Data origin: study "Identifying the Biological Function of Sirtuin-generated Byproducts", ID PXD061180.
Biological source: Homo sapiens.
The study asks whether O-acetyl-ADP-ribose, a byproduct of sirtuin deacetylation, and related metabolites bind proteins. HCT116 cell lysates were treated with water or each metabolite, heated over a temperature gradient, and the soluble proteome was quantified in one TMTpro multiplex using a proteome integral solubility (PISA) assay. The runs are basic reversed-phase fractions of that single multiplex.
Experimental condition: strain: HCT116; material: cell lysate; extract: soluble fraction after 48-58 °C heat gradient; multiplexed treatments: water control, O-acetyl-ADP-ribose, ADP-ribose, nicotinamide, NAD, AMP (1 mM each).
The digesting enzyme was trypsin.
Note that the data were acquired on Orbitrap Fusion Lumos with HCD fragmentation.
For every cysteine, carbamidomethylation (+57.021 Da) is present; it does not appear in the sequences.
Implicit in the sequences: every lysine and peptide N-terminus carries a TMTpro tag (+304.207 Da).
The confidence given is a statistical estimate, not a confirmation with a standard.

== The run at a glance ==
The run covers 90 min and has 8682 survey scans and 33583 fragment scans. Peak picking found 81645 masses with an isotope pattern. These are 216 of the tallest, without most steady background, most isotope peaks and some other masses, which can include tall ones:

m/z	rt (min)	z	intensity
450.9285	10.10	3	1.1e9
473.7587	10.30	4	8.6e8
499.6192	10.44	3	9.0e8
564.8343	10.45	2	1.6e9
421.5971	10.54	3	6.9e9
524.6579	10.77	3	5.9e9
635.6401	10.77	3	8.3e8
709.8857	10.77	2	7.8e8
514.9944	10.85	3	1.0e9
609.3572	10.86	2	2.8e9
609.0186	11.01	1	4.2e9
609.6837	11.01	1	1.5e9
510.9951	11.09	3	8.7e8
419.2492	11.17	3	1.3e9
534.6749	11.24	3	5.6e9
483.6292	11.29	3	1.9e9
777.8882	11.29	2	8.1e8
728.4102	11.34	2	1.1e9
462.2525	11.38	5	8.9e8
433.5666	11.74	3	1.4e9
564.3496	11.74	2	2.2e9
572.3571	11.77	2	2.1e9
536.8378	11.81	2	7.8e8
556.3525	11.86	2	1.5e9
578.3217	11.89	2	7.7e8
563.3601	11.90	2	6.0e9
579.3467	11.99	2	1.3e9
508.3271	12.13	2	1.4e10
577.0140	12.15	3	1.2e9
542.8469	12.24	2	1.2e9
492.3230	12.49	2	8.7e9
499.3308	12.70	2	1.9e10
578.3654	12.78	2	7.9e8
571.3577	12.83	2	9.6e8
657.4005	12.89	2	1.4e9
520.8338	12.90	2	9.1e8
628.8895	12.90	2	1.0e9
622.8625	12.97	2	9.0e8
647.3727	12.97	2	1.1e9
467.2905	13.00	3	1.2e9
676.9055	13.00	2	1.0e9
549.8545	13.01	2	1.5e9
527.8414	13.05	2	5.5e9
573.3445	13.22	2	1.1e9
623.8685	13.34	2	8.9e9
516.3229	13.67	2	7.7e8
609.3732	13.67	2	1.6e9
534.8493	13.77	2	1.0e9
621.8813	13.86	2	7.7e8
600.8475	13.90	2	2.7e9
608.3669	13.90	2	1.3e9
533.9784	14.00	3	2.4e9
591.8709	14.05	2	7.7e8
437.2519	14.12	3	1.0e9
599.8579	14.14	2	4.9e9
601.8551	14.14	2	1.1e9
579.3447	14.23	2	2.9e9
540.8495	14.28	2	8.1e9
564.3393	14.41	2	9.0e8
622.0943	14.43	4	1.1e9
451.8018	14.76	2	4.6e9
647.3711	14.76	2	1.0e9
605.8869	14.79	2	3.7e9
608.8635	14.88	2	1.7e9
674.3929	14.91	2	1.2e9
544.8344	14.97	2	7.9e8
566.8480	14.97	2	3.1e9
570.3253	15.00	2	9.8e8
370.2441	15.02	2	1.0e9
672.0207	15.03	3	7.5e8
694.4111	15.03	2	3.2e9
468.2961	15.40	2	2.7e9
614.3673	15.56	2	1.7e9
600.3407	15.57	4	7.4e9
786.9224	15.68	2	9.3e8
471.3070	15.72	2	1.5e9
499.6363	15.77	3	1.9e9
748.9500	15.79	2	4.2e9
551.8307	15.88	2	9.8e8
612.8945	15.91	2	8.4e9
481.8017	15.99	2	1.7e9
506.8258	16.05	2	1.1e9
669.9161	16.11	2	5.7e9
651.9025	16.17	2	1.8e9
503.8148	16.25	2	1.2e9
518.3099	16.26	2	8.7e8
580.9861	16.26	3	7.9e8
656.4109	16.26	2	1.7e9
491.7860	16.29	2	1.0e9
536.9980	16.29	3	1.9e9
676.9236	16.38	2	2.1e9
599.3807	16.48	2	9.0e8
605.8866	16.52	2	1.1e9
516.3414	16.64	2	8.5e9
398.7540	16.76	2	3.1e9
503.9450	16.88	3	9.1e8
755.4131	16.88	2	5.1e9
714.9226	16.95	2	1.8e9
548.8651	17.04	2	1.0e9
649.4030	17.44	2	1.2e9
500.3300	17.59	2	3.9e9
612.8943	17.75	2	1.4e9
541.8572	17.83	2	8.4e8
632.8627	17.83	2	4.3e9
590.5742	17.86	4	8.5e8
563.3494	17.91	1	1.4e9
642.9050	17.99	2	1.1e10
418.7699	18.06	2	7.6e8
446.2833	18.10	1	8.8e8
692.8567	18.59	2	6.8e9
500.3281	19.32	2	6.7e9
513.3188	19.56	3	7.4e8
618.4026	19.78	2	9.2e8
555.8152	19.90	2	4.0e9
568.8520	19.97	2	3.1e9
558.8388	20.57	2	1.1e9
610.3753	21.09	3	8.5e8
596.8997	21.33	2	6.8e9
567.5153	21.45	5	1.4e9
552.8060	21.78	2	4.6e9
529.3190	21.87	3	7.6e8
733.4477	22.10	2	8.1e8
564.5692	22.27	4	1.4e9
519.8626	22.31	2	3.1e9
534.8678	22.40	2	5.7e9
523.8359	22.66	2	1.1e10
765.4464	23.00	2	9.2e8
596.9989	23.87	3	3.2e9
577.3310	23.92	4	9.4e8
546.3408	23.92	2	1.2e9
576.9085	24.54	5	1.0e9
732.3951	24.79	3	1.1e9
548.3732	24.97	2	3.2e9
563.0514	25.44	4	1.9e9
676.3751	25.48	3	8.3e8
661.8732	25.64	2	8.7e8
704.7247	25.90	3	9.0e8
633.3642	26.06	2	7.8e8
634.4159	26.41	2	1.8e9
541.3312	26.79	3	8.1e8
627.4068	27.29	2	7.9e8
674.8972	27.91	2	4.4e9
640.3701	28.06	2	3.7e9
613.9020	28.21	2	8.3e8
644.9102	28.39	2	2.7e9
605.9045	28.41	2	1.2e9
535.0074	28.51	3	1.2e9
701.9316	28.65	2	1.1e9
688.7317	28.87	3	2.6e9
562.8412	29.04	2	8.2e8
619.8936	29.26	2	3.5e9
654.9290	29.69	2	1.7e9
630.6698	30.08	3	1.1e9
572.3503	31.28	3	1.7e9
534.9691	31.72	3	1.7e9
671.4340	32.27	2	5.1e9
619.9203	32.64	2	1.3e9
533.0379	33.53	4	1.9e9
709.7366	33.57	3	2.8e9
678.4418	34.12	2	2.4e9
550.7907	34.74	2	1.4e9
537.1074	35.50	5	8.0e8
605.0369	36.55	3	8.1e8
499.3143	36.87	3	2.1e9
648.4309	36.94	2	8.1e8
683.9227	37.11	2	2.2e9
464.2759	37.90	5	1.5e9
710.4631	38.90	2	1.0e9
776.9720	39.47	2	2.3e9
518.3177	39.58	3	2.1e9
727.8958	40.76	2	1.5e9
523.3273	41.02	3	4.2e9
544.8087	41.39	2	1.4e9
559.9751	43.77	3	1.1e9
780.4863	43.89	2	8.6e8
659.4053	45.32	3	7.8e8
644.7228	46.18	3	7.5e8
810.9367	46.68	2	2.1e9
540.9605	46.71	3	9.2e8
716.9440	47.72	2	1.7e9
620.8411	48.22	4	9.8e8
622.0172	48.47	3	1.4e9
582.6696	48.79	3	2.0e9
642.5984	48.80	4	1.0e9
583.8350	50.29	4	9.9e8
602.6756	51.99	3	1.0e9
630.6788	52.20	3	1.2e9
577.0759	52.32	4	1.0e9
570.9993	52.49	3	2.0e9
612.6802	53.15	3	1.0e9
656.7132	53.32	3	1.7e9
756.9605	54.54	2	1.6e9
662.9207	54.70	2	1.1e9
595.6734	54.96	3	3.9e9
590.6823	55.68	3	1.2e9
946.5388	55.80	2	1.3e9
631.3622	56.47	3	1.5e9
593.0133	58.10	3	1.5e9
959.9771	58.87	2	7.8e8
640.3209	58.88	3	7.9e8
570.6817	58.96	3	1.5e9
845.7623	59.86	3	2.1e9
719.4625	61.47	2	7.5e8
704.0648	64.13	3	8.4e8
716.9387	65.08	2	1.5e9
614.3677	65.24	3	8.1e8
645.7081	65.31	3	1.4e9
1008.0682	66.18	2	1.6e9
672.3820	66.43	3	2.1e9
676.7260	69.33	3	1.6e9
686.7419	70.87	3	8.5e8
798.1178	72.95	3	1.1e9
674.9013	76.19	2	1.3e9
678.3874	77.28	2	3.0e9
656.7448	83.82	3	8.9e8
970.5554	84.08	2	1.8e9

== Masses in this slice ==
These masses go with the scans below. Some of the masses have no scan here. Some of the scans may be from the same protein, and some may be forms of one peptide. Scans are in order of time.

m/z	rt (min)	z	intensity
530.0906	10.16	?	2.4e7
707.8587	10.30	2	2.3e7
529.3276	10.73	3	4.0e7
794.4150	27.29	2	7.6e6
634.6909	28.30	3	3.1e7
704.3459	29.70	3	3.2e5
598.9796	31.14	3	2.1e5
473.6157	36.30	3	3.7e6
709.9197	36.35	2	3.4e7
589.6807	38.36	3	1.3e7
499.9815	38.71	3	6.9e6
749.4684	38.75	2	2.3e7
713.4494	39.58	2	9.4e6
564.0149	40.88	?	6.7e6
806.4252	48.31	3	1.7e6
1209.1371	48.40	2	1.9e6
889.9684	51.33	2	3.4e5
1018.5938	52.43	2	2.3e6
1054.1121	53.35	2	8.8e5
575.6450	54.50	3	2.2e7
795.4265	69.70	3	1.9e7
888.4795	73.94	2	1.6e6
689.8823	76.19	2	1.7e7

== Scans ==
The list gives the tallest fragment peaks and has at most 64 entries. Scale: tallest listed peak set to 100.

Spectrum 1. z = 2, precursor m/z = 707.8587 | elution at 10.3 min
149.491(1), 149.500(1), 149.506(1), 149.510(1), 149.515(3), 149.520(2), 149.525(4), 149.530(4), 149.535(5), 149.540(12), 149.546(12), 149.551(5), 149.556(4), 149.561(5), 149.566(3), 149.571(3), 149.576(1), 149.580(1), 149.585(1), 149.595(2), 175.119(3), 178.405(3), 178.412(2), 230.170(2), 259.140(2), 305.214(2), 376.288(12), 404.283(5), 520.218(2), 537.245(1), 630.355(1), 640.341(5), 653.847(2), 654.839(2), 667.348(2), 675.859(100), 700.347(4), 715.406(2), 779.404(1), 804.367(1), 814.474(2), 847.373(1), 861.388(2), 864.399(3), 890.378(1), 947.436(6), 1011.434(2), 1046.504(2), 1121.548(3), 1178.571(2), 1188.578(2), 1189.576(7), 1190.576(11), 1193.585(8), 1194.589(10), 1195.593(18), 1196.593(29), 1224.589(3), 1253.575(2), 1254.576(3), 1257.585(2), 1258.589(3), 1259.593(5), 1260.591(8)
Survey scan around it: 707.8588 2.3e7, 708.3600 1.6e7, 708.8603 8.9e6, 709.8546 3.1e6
Assignments: 175.119 -> y1, 259.140 -> y2-17, 305.214 -> tag ion, 376.288 -> a1, 404.283 -> b1, 520.218 -> y4-17, 537.245 -> y4, 675.859 -> precursor-64^2, 715.406 -> b4-64, 779.404 -> b4, 814.474 -> b5-64, 847.373 -> y7-17, 864.399 -> y7, 947.436 -> y8-64, 1011.434 -> y8, 1121.548 -> b7-18
Potential peptides:
#1 VM[Oxidation]NNVTCTR [highly likely, 85%]
#2 another sequence or form [less likely, 15%]

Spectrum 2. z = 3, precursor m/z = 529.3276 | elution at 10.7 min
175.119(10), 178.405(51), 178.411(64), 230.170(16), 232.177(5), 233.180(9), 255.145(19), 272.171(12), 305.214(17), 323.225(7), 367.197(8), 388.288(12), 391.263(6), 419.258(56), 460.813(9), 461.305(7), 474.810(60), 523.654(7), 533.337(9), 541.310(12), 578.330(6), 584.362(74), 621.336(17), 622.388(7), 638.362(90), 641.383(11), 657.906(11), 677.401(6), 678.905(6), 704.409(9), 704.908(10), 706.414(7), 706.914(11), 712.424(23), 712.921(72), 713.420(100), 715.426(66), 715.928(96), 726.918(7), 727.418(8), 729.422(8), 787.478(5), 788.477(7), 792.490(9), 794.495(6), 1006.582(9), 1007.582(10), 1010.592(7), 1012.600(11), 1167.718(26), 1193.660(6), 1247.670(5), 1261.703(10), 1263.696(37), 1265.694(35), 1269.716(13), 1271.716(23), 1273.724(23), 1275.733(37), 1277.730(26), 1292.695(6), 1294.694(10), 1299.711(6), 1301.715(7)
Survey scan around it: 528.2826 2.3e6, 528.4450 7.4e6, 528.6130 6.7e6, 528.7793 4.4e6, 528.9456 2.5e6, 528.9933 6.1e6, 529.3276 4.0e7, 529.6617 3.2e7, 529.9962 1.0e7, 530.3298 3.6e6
Assignments: 175.119 -> y1, 255.145 -> y2-17, 272.171 -> y2, 305.214 -> tag ion, 367.197 -> int PPTA, 391.263 -> a1, 419.258 -> b1, 474.810 -> b3^2, 523.654 -> precursor-17^3, 541.310 -> y5, 584.362 -> y8^2, 621.336 -> y6-17, 622.388 -> b6^2, 638.362 -> y6, 657.906 -> b7^2, 1167.718 -> y8
Potential peptides:
#1 NPKPPTAPR [almost certain, 99%]

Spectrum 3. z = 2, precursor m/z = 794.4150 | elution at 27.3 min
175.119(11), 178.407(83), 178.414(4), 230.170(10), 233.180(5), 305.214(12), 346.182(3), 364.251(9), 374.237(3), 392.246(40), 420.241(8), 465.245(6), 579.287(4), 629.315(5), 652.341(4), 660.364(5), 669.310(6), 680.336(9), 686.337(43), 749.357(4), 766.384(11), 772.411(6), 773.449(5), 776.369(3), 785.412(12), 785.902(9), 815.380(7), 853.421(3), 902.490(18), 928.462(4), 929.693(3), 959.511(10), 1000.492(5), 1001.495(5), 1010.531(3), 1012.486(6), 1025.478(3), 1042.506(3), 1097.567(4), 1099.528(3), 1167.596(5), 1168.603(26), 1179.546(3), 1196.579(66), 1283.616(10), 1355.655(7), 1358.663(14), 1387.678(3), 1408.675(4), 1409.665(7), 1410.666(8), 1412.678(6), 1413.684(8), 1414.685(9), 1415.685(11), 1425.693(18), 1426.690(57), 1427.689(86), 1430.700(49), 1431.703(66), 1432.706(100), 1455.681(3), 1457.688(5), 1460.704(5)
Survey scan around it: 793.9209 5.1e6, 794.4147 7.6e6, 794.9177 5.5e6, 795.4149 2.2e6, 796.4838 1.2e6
Assignments: 175.119 -> y1, 305.214 -> tag ion, 346.182 -> y4, 364.251 -> a1, 392.246 -> b1, 629.315 -> y6, 660.364 -> b4, 669.310 -> y7-17, 686.337 -> y7, 773.449 -> b5, 785.412 -> precursor-18^2, 785.902 -> precursor-17^2, 815.380 -> y8, 902.490 -> b6, 928.462 -> y9, 959.511 -> b7, 1025.478 -> y10-17, 1042.506 -> y10, 1099.528 -> y11, 1179.546 -> y12-17, 1196.579 -> y12
Potential peptides:
#1 SPGNLEGPWGGGR [almost certain, 99%]

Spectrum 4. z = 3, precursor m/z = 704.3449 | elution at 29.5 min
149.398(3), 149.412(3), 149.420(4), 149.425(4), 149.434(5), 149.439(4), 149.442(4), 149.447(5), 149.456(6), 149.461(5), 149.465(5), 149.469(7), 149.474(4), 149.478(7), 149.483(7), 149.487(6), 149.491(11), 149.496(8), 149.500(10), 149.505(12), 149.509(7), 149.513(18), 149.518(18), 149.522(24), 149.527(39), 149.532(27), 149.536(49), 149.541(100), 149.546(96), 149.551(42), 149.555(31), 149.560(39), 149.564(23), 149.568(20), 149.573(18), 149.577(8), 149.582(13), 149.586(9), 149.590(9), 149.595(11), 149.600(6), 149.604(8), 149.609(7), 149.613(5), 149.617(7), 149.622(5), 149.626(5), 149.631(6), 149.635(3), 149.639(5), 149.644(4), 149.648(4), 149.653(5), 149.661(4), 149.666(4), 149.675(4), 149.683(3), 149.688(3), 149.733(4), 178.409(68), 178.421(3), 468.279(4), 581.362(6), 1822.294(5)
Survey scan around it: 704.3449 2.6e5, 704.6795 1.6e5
Assignments: 468.279 -> b1, 581.362 -> b2
Potential peptides:
#1 YIM[Oxidation]GSGESFM[Oxidation]QLQQR [about even, 60%]
#2 another sequence or form [about even, 40%]

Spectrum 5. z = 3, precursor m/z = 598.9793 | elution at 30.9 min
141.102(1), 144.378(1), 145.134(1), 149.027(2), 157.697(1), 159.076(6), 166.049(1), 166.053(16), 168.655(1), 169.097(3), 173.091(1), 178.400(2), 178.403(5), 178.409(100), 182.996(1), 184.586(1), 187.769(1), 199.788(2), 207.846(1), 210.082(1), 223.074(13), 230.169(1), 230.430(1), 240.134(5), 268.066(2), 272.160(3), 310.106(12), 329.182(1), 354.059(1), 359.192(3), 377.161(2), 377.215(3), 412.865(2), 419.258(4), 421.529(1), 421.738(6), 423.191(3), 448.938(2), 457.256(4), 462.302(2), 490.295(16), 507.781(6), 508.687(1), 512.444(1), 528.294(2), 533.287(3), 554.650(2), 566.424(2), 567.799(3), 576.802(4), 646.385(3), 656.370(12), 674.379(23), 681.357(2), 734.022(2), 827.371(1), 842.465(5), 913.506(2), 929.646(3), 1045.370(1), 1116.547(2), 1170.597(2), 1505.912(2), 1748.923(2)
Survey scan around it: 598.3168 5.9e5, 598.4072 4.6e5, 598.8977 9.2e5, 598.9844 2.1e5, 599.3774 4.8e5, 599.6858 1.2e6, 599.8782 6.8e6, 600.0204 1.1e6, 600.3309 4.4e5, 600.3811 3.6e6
Assignments: 159.076 -> y2-64, 166.053 -> y1, 223.074 -> y2, 240.134 -> int PAA, 272.160 -> int SIA, 310.106 -> y3, 329.182 -> int AISG, 359.192 -> y4-64, 419.258 -> b1, 423.191 -> y4, 462.302 -> a2, 490.295 -> b2, 646.385 -> a4, 656.370 -> b4-18, 674.379 -> b4, 842.465 -> b6, 913.506 -> b7, 1170.597 -> b10-18
Potential peptides:
#1 NAPSPAATSSIAISGM[Oxidation] [almost certain, 99%]

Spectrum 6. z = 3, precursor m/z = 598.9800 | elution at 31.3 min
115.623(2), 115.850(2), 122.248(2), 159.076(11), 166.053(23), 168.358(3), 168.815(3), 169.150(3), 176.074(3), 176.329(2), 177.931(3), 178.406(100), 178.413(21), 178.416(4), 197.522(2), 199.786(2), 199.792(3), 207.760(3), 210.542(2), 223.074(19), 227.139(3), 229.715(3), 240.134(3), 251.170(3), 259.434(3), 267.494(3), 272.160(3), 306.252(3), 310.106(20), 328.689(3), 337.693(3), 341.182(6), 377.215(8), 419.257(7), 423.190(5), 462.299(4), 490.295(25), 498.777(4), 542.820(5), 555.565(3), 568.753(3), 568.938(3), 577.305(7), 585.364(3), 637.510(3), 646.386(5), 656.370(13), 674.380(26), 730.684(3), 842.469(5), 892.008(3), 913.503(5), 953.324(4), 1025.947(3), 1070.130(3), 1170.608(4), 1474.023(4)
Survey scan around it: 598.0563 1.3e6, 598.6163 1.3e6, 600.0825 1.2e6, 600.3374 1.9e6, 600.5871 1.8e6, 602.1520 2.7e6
The same precursor as scan 5 and at about the same time. Recurring here: scan 5's b2, b4, b6, b7, y1, y2, y3 and y4.
Assignments: 159.076 -> y2-64, 166.053 -> y1, 223.074 -> y2, 240.134 -> int PAA, 272.160 -> int SIA, 310.106 -> y3, 341.182 -> int PAAT, 419.257 -> b1, 423.190 -> y4, 462.299 -> a2, 490.295 -> b2, 646.386 -> a4, 656.370 -> b4-18, 674.380 -> b4, 842.469 -> b6, 913.503 -> b7, 1170.608 -> b10-18
Potential peptides:
#1 NAPSPAATSSIAISGM[Oxidation] [almost certain, 99%]

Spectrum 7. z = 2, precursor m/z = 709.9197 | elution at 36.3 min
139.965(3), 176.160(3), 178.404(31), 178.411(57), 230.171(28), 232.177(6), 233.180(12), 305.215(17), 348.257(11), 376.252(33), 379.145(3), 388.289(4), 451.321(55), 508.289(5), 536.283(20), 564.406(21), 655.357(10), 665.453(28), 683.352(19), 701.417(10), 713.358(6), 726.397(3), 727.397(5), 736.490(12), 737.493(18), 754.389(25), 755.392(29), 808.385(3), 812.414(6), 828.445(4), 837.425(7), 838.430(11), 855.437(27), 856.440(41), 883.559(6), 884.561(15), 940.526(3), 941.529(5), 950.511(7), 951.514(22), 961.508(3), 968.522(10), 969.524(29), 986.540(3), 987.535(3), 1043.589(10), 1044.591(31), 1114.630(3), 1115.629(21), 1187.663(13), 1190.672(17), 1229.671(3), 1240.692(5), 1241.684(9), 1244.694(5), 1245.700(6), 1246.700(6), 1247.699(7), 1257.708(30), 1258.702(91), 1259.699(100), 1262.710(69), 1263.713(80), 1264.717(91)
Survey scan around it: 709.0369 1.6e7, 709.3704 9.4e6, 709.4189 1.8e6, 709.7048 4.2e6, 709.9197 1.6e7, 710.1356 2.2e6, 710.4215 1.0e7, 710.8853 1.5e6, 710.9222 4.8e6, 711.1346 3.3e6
Assignments: 305.215 -> tag ion, 348.257 -> a1, 376.252 -> b1, 379.145 -> int CFA, 451.321 -> y1, 508.289 -> a2, 536.283 -> b2, 564.406 -> y2, 655.357 -> a3, 665.453 -> y3, 683.352 -> b3, 726.397 -> a4, 736.490 -> y4, 754.389 -> b4, 837.425 -> b5-18, 855.437 -> b5, 883.559 -> y5, 940.526 -> a6, 950.511 -> b6-18, 968.522 -> b6, 1043.589 -> y6
Potential peptides:
#1 ACFATIK [almost certain, 99%]

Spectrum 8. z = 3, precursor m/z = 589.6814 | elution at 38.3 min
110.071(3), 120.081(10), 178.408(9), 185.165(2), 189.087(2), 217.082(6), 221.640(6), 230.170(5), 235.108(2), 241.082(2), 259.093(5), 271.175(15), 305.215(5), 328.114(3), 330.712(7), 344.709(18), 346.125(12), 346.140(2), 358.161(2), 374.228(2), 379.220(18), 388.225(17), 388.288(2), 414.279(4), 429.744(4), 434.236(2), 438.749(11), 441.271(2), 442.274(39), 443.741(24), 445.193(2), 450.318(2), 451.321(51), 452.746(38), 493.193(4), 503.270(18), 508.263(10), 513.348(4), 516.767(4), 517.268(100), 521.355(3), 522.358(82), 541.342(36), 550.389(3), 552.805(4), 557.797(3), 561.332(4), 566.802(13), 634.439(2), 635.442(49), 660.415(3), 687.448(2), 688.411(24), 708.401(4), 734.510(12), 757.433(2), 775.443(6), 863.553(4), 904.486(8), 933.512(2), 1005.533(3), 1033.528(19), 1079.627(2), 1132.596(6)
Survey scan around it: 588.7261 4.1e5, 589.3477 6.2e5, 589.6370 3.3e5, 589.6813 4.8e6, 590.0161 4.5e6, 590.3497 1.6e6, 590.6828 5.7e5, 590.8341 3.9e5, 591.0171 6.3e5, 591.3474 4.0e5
Assignments: 110.071 -> imm. H, 120.081 -> imm. F, 189.087 -> int SE-28, 217.082 -> int SE, 221.640 -> b1^2, 235.108 -> int FS, 241.082 -> int EE-18, 259.093 -> int EE, 271.175 -> b2^2, 305.215 -> tag ion, 328.114 -> int SEE-18, 344.709 -> b3^2, 346.125 -> int SEE, 358.161 -> int EEV, 379.220 -> b4-18^2, 388.225 -> b4^2, 414.279 -> a1, 442.274 -> b1, 443.741 -> b5-18^2, 445.193 -> int SEEV, 451.321 -> y1, 452.746 -> b5^2, 493.193 -> int FSEE, 508.263 -> b6-18^2, 513.348 -> a2, 517.268 -> b6^2, 522.358 -> y2, 541.342 -> b2, 557.797 -> b7-18^2, 566.802 -> b7^2, 635.442 -> y3, 660.415 -> a3, 688.411 -> b3, 734.510 -> y4, 757.433 -> b4-18, 775.443 -> b4, 863.553 -> y5, 904.486 -> b5, 1005.533 -> a6, 1033.528 -> b6, 1079.627 -> y7, 1132.596 -> b7
Potential peptides:
#1 HVFSEEVLAK [almost certain, 99%]

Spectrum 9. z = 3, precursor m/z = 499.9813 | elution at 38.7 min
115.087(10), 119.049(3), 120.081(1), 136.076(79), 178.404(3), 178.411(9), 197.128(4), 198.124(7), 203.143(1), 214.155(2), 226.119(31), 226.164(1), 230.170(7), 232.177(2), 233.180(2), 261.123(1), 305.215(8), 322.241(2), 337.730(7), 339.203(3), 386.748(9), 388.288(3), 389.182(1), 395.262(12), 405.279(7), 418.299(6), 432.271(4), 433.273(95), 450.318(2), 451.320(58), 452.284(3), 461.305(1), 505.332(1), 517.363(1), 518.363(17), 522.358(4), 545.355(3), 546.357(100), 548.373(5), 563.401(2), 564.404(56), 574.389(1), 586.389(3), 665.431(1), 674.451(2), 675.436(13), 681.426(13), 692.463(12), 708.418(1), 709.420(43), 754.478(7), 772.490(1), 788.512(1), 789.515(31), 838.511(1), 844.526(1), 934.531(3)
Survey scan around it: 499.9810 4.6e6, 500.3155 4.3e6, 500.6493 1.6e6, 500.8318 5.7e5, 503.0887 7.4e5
Assignments: 136.076 -> imm. Y, 198.124 -> int PQ-28, 226.119 -> int PQ, 226.164 -> y1^2, 261.123 -> int YP, 305.215 -> tag ion, 339.203 -> int PQL, 386.748 -> y4-17^2, 389.182 -> int YPQ, 395.262 -> y4^2, 405.279 -> a1, 433.273 -> b1, 451.320 -> y1, 518.363 -> a2, 546.357 -> b2, 564.404 -> y2, 674.451 -> y3-18, 675.436 -> y3-17, 681.426 -> a3, 692.463 -> y3, 709.420 -> b3, 772.490 -> y4-17, 789.515 -> y4, 934.531 -> b5
Potential peptides:
#1 QIYPQLK [almost certain, 99%]

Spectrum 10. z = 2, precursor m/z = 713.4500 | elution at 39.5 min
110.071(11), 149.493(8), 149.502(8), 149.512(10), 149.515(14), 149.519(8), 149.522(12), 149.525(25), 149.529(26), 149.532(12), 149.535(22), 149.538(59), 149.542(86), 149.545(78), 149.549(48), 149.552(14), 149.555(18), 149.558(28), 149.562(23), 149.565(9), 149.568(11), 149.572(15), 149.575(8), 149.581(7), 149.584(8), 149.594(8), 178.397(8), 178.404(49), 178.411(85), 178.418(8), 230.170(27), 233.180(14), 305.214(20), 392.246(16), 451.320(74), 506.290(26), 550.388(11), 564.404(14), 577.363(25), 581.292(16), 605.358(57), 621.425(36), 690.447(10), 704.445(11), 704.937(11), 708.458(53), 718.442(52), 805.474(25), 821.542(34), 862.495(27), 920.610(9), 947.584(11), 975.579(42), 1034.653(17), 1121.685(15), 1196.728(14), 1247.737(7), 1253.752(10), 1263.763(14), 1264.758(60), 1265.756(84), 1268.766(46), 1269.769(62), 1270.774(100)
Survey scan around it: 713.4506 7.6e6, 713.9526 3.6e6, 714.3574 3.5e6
Assignments: 305.214 -> tag ion, 392.246 -> b1, 451.320 -> y1, 506.290 -> b2, 564.404 -> y2, 577.363 -> a3, 605.358 -> b3, 621.425 -> y3, 690.447 -> y4-18, 704.445 -> precursor-18^2, 704.937 -> precursor-17^2, 708.458 -> y4, 718.442 -> b4, 805.474 -> b5, 821.542 -> y5, 862.495 -> b6, 920.610 -> y6, 947.584 -> a7, 975.579 -> b7, 1034.653 -> y7
Potential peptides:
#1 SNVLSGIK [almost certain, 99%]

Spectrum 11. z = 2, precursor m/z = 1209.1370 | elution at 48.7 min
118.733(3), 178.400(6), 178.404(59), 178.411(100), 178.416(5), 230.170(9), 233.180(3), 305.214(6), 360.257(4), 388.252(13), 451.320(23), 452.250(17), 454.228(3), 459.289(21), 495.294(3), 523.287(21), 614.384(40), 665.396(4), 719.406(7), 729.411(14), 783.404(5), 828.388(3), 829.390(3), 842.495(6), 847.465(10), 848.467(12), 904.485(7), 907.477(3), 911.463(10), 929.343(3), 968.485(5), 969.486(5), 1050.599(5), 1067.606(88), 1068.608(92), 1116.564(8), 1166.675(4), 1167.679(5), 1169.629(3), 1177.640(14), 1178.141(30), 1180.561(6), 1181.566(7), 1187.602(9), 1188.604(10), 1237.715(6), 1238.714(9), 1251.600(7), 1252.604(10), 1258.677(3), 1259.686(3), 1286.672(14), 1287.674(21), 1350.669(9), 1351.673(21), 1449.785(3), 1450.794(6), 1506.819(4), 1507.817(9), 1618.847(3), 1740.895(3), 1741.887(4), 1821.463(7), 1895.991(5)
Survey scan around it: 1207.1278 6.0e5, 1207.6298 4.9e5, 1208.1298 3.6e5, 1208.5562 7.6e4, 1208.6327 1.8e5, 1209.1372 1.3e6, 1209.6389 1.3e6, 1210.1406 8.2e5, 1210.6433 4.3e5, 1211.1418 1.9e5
Assignments: 305.214 -> tag ion, 451.320 -> y1, 452.250 -> b1, 454.228 -> int PGALD, 459.289 -> b2-64, 495.294 -> a2, 523.287 -> b2, 614.384 -> y2, 719.406 -> b4-64, 729.411 -> y3, 783.404 -> b4, 842.495 -> y4, 847.465 -> b5-64, 904.485 -> b6-64, 911.463 -> b5, 968.485 -> b6, 969.486 -> b6 iso1, 1067.606 -> y7, 1068.608 -> y7 iso1, 1116.564 -> b8-64, 1166.675 -> y8, 1167.679 -> y8 iso1, 1180.561 -> b8, 1181.566 -> b8 iso1, 1187.602 -> b9-64, 1188.604 -> b9-64 iso1, 1237.715 -> y9, 1251.600 -> b9, 1252.604 -> b9 iso1, 1286.672 -> b10-64, 1287.674 -> b10-64 iso1, 1350.669 -> b10, 1449.785 -> y11, 1506.819 -> y12
Potential peptides:
#1 M[Oxidation]APYQGPDAVPGALDYK [almost certain, 99%]

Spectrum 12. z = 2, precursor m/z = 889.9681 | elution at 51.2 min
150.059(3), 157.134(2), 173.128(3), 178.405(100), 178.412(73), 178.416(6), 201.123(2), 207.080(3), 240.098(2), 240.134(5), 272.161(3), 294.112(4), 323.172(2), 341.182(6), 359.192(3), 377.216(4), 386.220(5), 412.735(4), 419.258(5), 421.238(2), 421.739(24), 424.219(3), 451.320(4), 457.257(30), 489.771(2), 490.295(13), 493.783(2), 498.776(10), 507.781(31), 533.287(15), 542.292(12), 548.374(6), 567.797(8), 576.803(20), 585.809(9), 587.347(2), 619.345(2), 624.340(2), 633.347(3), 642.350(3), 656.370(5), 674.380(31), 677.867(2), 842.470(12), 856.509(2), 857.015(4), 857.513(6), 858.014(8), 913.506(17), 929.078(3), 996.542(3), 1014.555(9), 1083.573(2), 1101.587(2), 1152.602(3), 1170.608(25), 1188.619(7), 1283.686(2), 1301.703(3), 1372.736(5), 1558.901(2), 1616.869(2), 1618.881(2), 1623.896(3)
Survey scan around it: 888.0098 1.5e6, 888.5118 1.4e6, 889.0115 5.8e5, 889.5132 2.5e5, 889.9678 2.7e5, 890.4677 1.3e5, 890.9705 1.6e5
Compared with scan 5, this peptide measures about 15.99 Da lighter. Recurring here: that scan's b1, b2, b4, b6 and b7. Moved by the same mass: scan 5's y1 to 150.059, y2 to 207.080, y3 to 294.112.
Assignments: 150.059 -> y1, 207.080 -> y2, 240.134 -> int PAA, 272.161 -> int SIA, 294.112 -> y3, 341.182 -> int PAAT, 359.192 -> int SSIA, 419.258 -> b1, 424.219 -> int PSPAA, 490.295 -> b2, 587.347 -> b3, 656.370 -> b4-18, 674.380 -> b4, 842.470 -> b6, 913.506 -> b7, 996.542 -> b8-18, 1014.555 -> b8, 1083.573 -> b9-18, 1101.587 -> b9, 1170.608 -> b10-18, 1188.619 -> b10, 1283.686 -> b11-18, 1301.703 -> b11, 1372.736 -> b12
Potential peptides:
#1 NAPSPAATSSIAISGM [almost certain, 99%]

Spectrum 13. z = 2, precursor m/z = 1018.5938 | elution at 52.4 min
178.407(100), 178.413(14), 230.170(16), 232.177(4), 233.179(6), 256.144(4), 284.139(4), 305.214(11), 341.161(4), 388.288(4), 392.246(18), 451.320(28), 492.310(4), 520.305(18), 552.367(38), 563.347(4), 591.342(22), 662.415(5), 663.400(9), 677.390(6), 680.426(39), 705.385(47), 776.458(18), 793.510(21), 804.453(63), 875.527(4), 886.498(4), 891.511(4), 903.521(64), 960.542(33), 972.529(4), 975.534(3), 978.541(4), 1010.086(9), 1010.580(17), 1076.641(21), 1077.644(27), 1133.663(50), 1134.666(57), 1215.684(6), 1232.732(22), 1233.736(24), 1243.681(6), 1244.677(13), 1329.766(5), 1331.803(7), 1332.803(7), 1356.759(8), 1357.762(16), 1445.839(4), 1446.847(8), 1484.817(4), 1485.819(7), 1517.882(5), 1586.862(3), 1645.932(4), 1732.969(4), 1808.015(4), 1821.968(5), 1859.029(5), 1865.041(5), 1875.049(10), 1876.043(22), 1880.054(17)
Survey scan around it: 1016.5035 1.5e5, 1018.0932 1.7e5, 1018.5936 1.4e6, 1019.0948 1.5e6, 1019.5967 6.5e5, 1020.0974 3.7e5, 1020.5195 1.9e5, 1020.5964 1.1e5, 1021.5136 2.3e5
Assignments: 256.144 -> int PW-28, 284.139 -> int PW, 305.214 -> tag ion, 341.161 -> int GPW, 392.246 -> b1, 451.320 -> y1, 492.310 -> a2, 520.305 -> b2, 552.367 -> y2, 563.347 -> a3, 591.342 -> b3, 662.415 -> y3-18, 663.400 -> y3-17, 677.390 -> a4, 680.426 -> y3, 705.385 -> b4, 776.458 -> a5, 793.510 -> y4, 804.453 -> b5, 875.527 -> a6, 886.498 -> b6-17, 903.521 -> b6, 960.542 -> b7, 1010.086 -> precursor-17^2, 1010.580 -> precursor-17^2 iso1, 1076.641 -> y6, 1077.644 -> y6 iso1, 1133.663 -> y7, 1134.666 -> y7 iso1, 1215.684 -> a9, 1232.732 -> y8, 1233.736 -> y8 iso1, 1243.681 -> b9, 1331.803 -> y9, 1332.803 -> y9 iso1, 1356.759 -> b10, 1445.839 -> y10, 1484.817 -> b11, 1485.819 -> b11 iso1
Potential peptides:
#1 SQANVVGPWIQTK [almost certain, 99%]

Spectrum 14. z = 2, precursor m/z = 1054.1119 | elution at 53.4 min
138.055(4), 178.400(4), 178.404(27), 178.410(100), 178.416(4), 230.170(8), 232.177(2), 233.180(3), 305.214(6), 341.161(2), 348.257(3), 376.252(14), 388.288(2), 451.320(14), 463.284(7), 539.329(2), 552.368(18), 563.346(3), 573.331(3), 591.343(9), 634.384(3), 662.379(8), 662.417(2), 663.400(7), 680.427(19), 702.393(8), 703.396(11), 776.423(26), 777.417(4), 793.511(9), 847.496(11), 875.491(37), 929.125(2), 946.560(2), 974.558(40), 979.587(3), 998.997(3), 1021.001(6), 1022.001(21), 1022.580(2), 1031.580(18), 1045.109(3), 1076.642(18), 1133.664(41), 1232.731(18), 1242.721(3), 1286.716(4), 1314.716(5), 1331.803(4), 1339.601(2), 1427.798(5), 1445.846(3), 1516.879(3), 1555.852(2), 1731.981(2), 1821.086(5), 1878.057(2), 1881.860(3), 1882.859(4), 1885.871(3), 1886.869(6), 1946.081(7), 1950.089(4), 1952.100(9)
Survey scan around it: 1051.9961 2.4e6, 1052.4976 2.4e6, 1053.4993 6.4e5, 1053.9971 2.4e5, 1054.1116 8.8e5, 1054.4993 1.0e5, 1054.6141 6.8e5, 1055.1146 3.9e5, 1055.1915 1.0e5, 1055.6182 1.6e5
Relative to scan 13, this peptide measures about 71.04 Da heavier. Shared peaks include that scan's y2, y3, y4, y6, y7, y8, y9 and y10. Shifted by that mass: scan 13's b1 to 463.284 (b2 here), b2 to 591.343 (b3 here), b3 to 662.379 (b4 here), b4 to 776.423 (b5 here), b5 to 875.491 (b6 here).
Assignments: 305.214 -> tag ion, 341.161 -> int GPW, 348.257 -> a1, 376.252 -> b1, 451.320 -> y1, 463.284 -> b2, 552.368 -> y2, 563.346 -> a3, 573.331 -> b3-18, 591.343 -> b3, 634.384 -> a4, 662.379 -> b4, 662.417 -> y3-18, 663.400 -> y3-17, 680.427 -> y3, 776.423 -> b5, 793.511 -> y4, 847.496 -> a6, 875.491 -> b6, 946.560 -> a7, 974.558 -> b7, 979.587 -> y5, 1031.580 -> b8, 1045.109 -> precursor-18^2, 1076.642 -> y6, 1133.664 -> y7, 1232.731 -> y8, 1286.716 -> a10, 1314.716 -> b10, 1331.803 -> y9, 1427.798 -> b11, 1445.846 -> y10, 1516.879 -> y11, 1555.852 -> b12, 1731.981 -> y13
Potential peptides:
#1 ASQANVVGPWIQTK [almost certain, 99%]

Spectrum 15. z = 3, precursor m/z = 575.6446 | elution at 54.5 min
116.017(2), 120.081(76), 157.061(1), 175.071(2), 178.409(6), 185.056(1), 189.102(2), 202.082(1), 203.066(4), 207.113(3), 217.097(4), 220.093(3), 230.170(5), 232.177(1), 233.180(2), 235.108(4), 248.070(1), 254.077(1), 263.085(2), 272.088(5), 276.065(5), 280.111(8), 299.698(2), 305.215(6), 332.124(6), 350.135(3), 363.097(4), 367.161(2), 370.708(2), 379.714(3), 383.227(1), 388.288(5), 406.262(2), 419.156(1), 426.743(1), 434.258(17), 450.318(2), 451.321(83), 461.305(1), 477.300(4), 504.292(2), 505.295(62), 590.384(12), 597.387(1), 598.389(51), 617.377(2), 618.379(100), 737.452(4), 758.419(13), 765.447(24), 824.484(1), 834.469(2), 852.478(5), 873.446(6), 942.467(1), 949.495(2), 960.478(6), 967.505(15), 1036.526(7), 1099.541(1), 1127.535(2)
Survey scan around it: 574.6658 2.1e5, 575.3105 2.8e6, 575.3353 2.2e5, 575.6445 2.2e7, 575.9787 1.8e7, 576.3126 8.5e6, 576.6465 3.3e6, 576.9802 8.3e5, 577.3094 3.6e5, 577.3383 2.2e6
Assignments: 120.081 -> imm. F, 175.071 -> int SD-28, 185.056 -> int SD-18, 203.066 -> int SD, 207.113 -> int FS-28, 217.097 -> int FS-18, 235.108 -> int FS, 248.070 -> int DC-28, 276.065 -> int DC, 299.698 -> y2^2, 305.215 -> tag ion, 332.124 -> int FSD-18, 350.135 -> int FSD, 363.097 -> int SDC, 379.714 -> y3^2, 406.262 -> a1, 434.258 -> b1, 451.321 -> y1, 477.300 -> a2, 505.295 -> b2, 590.384 -> a3, 598.389 -> y2, 618.379 -> b3, 737.452 -> a4, 758.419 -> y3, 765.447 -> b4, 824.484 -> a5, 834.469 -> b5-18, 852.478 -> b5, 873.446 -> y4, 942.467 -> y5-18, 949.495 -> b6-18, 960.478 -> y5, 967.505 -> b6, 1099.541 -> a7, 1127.535 -> b7
Potential peptides:
#1 EAIFSDCFK [almost certain, 99%]

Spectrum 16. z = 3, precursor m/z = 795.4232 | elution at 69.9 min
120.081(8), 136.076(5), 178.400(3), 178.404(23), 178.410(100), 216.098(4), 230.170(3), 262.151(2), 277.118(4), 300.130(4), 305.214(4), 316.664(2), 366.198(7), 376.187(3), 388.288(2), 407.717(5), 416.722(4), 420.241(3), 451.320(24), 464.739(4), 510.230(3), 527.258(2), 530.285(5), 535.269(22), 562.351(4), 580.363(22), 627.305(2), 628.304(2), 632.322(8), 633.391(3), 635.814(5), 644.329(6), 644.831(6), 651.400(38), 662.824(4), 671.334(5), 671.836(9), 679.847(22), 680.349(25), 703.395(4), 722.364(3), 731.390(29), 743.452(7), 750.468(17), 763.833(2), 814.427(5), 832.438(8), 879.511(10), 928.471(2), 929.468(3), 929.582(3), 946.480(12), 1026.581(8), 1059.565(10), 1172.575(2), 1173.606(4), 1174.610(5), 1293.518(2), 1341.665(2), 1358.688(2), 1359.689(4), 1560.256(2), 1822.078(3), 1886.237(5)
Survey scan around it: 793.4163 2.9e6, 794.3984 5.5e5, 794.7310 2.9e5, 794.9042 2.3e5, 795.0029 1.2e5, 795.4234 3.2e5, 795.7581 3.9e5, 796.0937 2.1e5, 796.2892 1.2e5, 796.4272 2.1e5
Assignments: 120.081 -> imm. F, 216.098 -> int TN, 277.118 -> int FE, 300.130 -> int NNA, 305.214 -> tag ion, 376.187 -> int FEV, 420.241 -> b1, 451.320 -> y1, 535.269 -> b2, 562.351 -> y2-18, 580.363 -> y2, 632.322 -> b3, 633.391 -> y3-18, 651.400 -> y3, 703.395 -> a4, 731.390 -> b4, 750.468 -> y4, 814.427 -> b5-18, 832.438 -> b5, 879.511 -> y5, 928.471 -> b6-18, 929.468 -> b6-18 iso1, 946.480 -> b6, 1026.581 -> y6, 1059.565 -> b7, 1173.606 -> b8, 1174.610 -> b8 iso1, 1341.665 -> b10-17, 1358.688 -> b10
Potential peptides:
#1 DDPVTNLNNAFEVAEK [almost certain, 99%]

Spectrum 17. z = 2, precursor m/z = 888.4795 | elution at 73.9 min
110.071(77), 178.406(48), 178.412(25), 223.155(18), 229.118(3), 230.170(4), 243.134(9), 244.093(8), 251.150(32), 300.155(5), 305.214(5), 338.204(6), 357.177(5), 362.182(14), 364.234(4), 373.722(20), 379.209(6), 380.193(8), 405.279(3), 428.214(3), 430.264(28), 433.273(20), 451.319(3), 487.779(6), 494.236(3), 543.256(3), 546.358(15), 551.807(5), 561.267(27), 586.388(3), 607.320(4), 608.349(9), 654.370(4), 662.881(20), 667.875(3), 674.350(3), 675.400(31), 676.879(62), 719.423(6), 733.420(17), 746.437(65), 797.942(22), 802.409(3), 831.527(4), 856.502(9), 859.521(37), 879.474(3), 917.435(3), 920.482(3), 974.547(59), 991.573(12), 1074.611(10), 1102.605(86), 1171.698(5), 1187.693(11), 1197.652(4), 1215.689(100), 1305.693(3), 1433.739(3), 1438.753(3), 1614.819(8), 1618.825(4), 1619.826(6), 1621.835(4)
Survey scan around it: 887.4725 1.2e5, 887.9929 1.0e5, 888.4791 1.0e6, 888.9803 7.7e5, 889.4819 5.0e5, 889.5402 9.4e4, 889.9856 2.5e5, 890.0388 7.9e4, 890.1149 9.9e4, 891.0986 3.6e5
Assignments: 110.071 -> imm. H, 223.155 -> int LH-28, 229.118 -> int ID, 243.134 -> int LE, 244.093 -> int DQ, 251.150 -> int LH, 300.155 -> int AID, 305.214 -> tag ion, 357.177 -> int IDQ, 362.182 -> int HLE-18, 364.234 -> int LHL, 379.209 -> int QLH, 380.193 -> int HLE, 405.279 -> a1, 428.214 -> int AIDQ, 433.273 -> b1, 494.236 -> int DQLH, 543.256 -> y4-18, 546.358 -> b2, 561.267 -> y4, 667.875 -> b9-18^2, 674.350 -> y5, 675.400 -> b3, 676.879 -> b9^2, 733.420 -> b10^2, 746.437 -> b4, 797.942 -> b11^2, 802.409 -> y6, 831.527 -> a5, 859.521 -> b5, 879.474 -> precursor-18^2, 917.435 -> y7, 974.547 -> b6, 1074.611 -> a7, 1102.605 -> b7, 1187.693 -> a8, 1215.689 -> b8
Potential peptides:
#1 QLEAIDQLHLEY [almost certain, 99%]

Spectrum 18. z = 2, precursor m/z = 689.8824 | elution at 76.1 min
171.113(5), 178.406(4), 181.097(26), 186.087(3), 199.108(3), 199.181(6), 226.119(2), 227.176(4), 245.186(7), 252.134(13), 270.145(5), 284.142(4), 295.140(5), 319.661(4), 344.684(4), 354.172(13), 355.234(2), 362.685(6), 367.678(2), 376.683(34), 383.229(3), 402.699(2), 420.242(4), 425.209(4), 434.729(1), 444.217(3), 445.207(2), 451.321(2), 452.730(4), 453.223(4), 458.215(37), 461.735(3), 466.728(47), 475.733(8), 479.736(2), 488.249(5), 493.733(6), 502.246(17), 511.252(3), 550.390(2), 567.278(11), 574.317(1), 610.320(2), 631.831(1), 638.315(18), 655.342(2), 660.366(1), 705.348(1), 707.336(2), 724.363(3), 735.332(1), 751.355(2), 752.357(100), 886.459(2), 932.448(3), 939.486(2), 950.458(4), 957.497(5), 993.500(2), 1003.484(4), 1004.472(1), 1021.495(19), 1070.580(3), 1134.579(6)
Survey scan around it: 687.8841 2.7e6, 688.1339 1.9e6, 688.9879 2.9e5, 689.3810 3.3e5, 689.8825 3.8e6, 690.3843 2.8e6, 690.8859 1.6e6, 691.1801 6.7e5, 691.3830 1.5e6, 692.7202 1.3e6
Assignments: 227.176 -> y2-18, 245.186 -> y2, 252.134 -> int PTA-18, 270.145 -> int PTA, 383.229 -> int PTAL, 420.242 -> b1, 567.278 -> b2, 574.317 -> b3-64, 610.320 -> a3, 638.315 -> b3, 724.363 -> a4, 735.332 -> b4-17, 752.357 -> b4, 886.459 -> b6-64, 932.448 -> b6-18, 950.458 -> b6, 957.497 -> b7-64, 993.500 -> a7, 1003.484 -> b7-18, 1004.472 -> b7-17, 1021.495 -> b7, 1070.580 -> b8-64, 1134.579 -> b8
Potential peptides:
#1 DM[Oxidation]ANPTALLL [almost certain, 99%]

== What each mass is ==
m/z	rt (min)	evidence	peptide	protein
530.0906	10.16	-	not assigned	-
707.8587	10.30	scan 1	VM[Oxidation]NNVTCTR	FABP5
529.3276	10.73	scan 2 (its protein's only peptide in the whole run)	NPKPPTAPR	KAT2A (rests on one peptide)
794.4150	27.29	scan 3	SPGNLEGPWGGGR	GTPBP6
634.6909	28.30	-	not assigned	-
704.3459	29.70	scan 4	YIM[Oxidation]GSGESFM[Oxidation]QLQQR (uncertain)	GTPBP6, if the peptide is right
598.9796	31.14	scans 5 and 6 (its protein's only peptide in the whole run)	NAPSPAATSSIAISGM[Oxidation]	L2HGDH (rests on one peptide)
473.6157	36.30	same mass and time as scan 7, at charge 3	ACFATIK	IDH3A
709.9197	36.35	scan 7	ACFATIK	IDH3A
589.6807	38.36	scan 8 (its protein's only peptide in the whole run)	HVFSEEVLAK	PTCD2 (rests on one peptide)
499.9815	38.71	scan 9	QIYPQLK	HIBCH
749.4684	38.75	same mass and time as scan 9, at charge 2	QIYPQLK	HIBCH
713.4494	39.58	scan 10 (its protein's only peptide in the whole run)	SNVLSGIK	CHD1L (rests on one peptide)
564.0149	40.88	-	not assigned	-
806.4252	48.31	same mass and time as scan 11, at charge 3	M[Oxidation]APYQGPDAVPGALDYK	ACTN4
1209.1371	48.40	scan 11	M[Oxidation]APYQGPDAVPGALDYK	ACTN4
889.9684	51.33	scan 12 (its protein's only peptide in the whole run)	NAPSPAATSSIAISGM	L2HGDH (rests on one peptide)
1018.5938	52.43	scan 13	SQANVVGPWIQTK	ACTN4
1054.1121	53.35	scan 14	ASQANVVGPWIQTK	ACTN4
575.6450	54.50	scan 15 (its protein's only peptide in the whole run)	EAIFSDCFK	ARHGAP29 (rests on one peptide)
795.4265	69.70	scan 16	DDPVTNLNNAFEVAEK	ACTN4
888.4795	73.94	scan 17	QLEAIDQLHLEY	ACTN4
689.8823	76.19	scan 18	DM[Oxidation]ANPTALLL	IDH3A

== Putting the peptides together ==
- Scans 7 and 18: 2 peptides of Isocitrate dehydrogenase [NAD] subunit alpha, mitochondrial (IDH3A, P50213). These scans cover residues 300-309 and 330-336 of its 366 residues.
- Scans 11, 13, 14, 16 and 17: 5 peptides of Alpha-actinin-4 (ACTN4, O43707). These scans cover residues 218-233, 522-533, 655-668 and 883-899 of its 911 residues.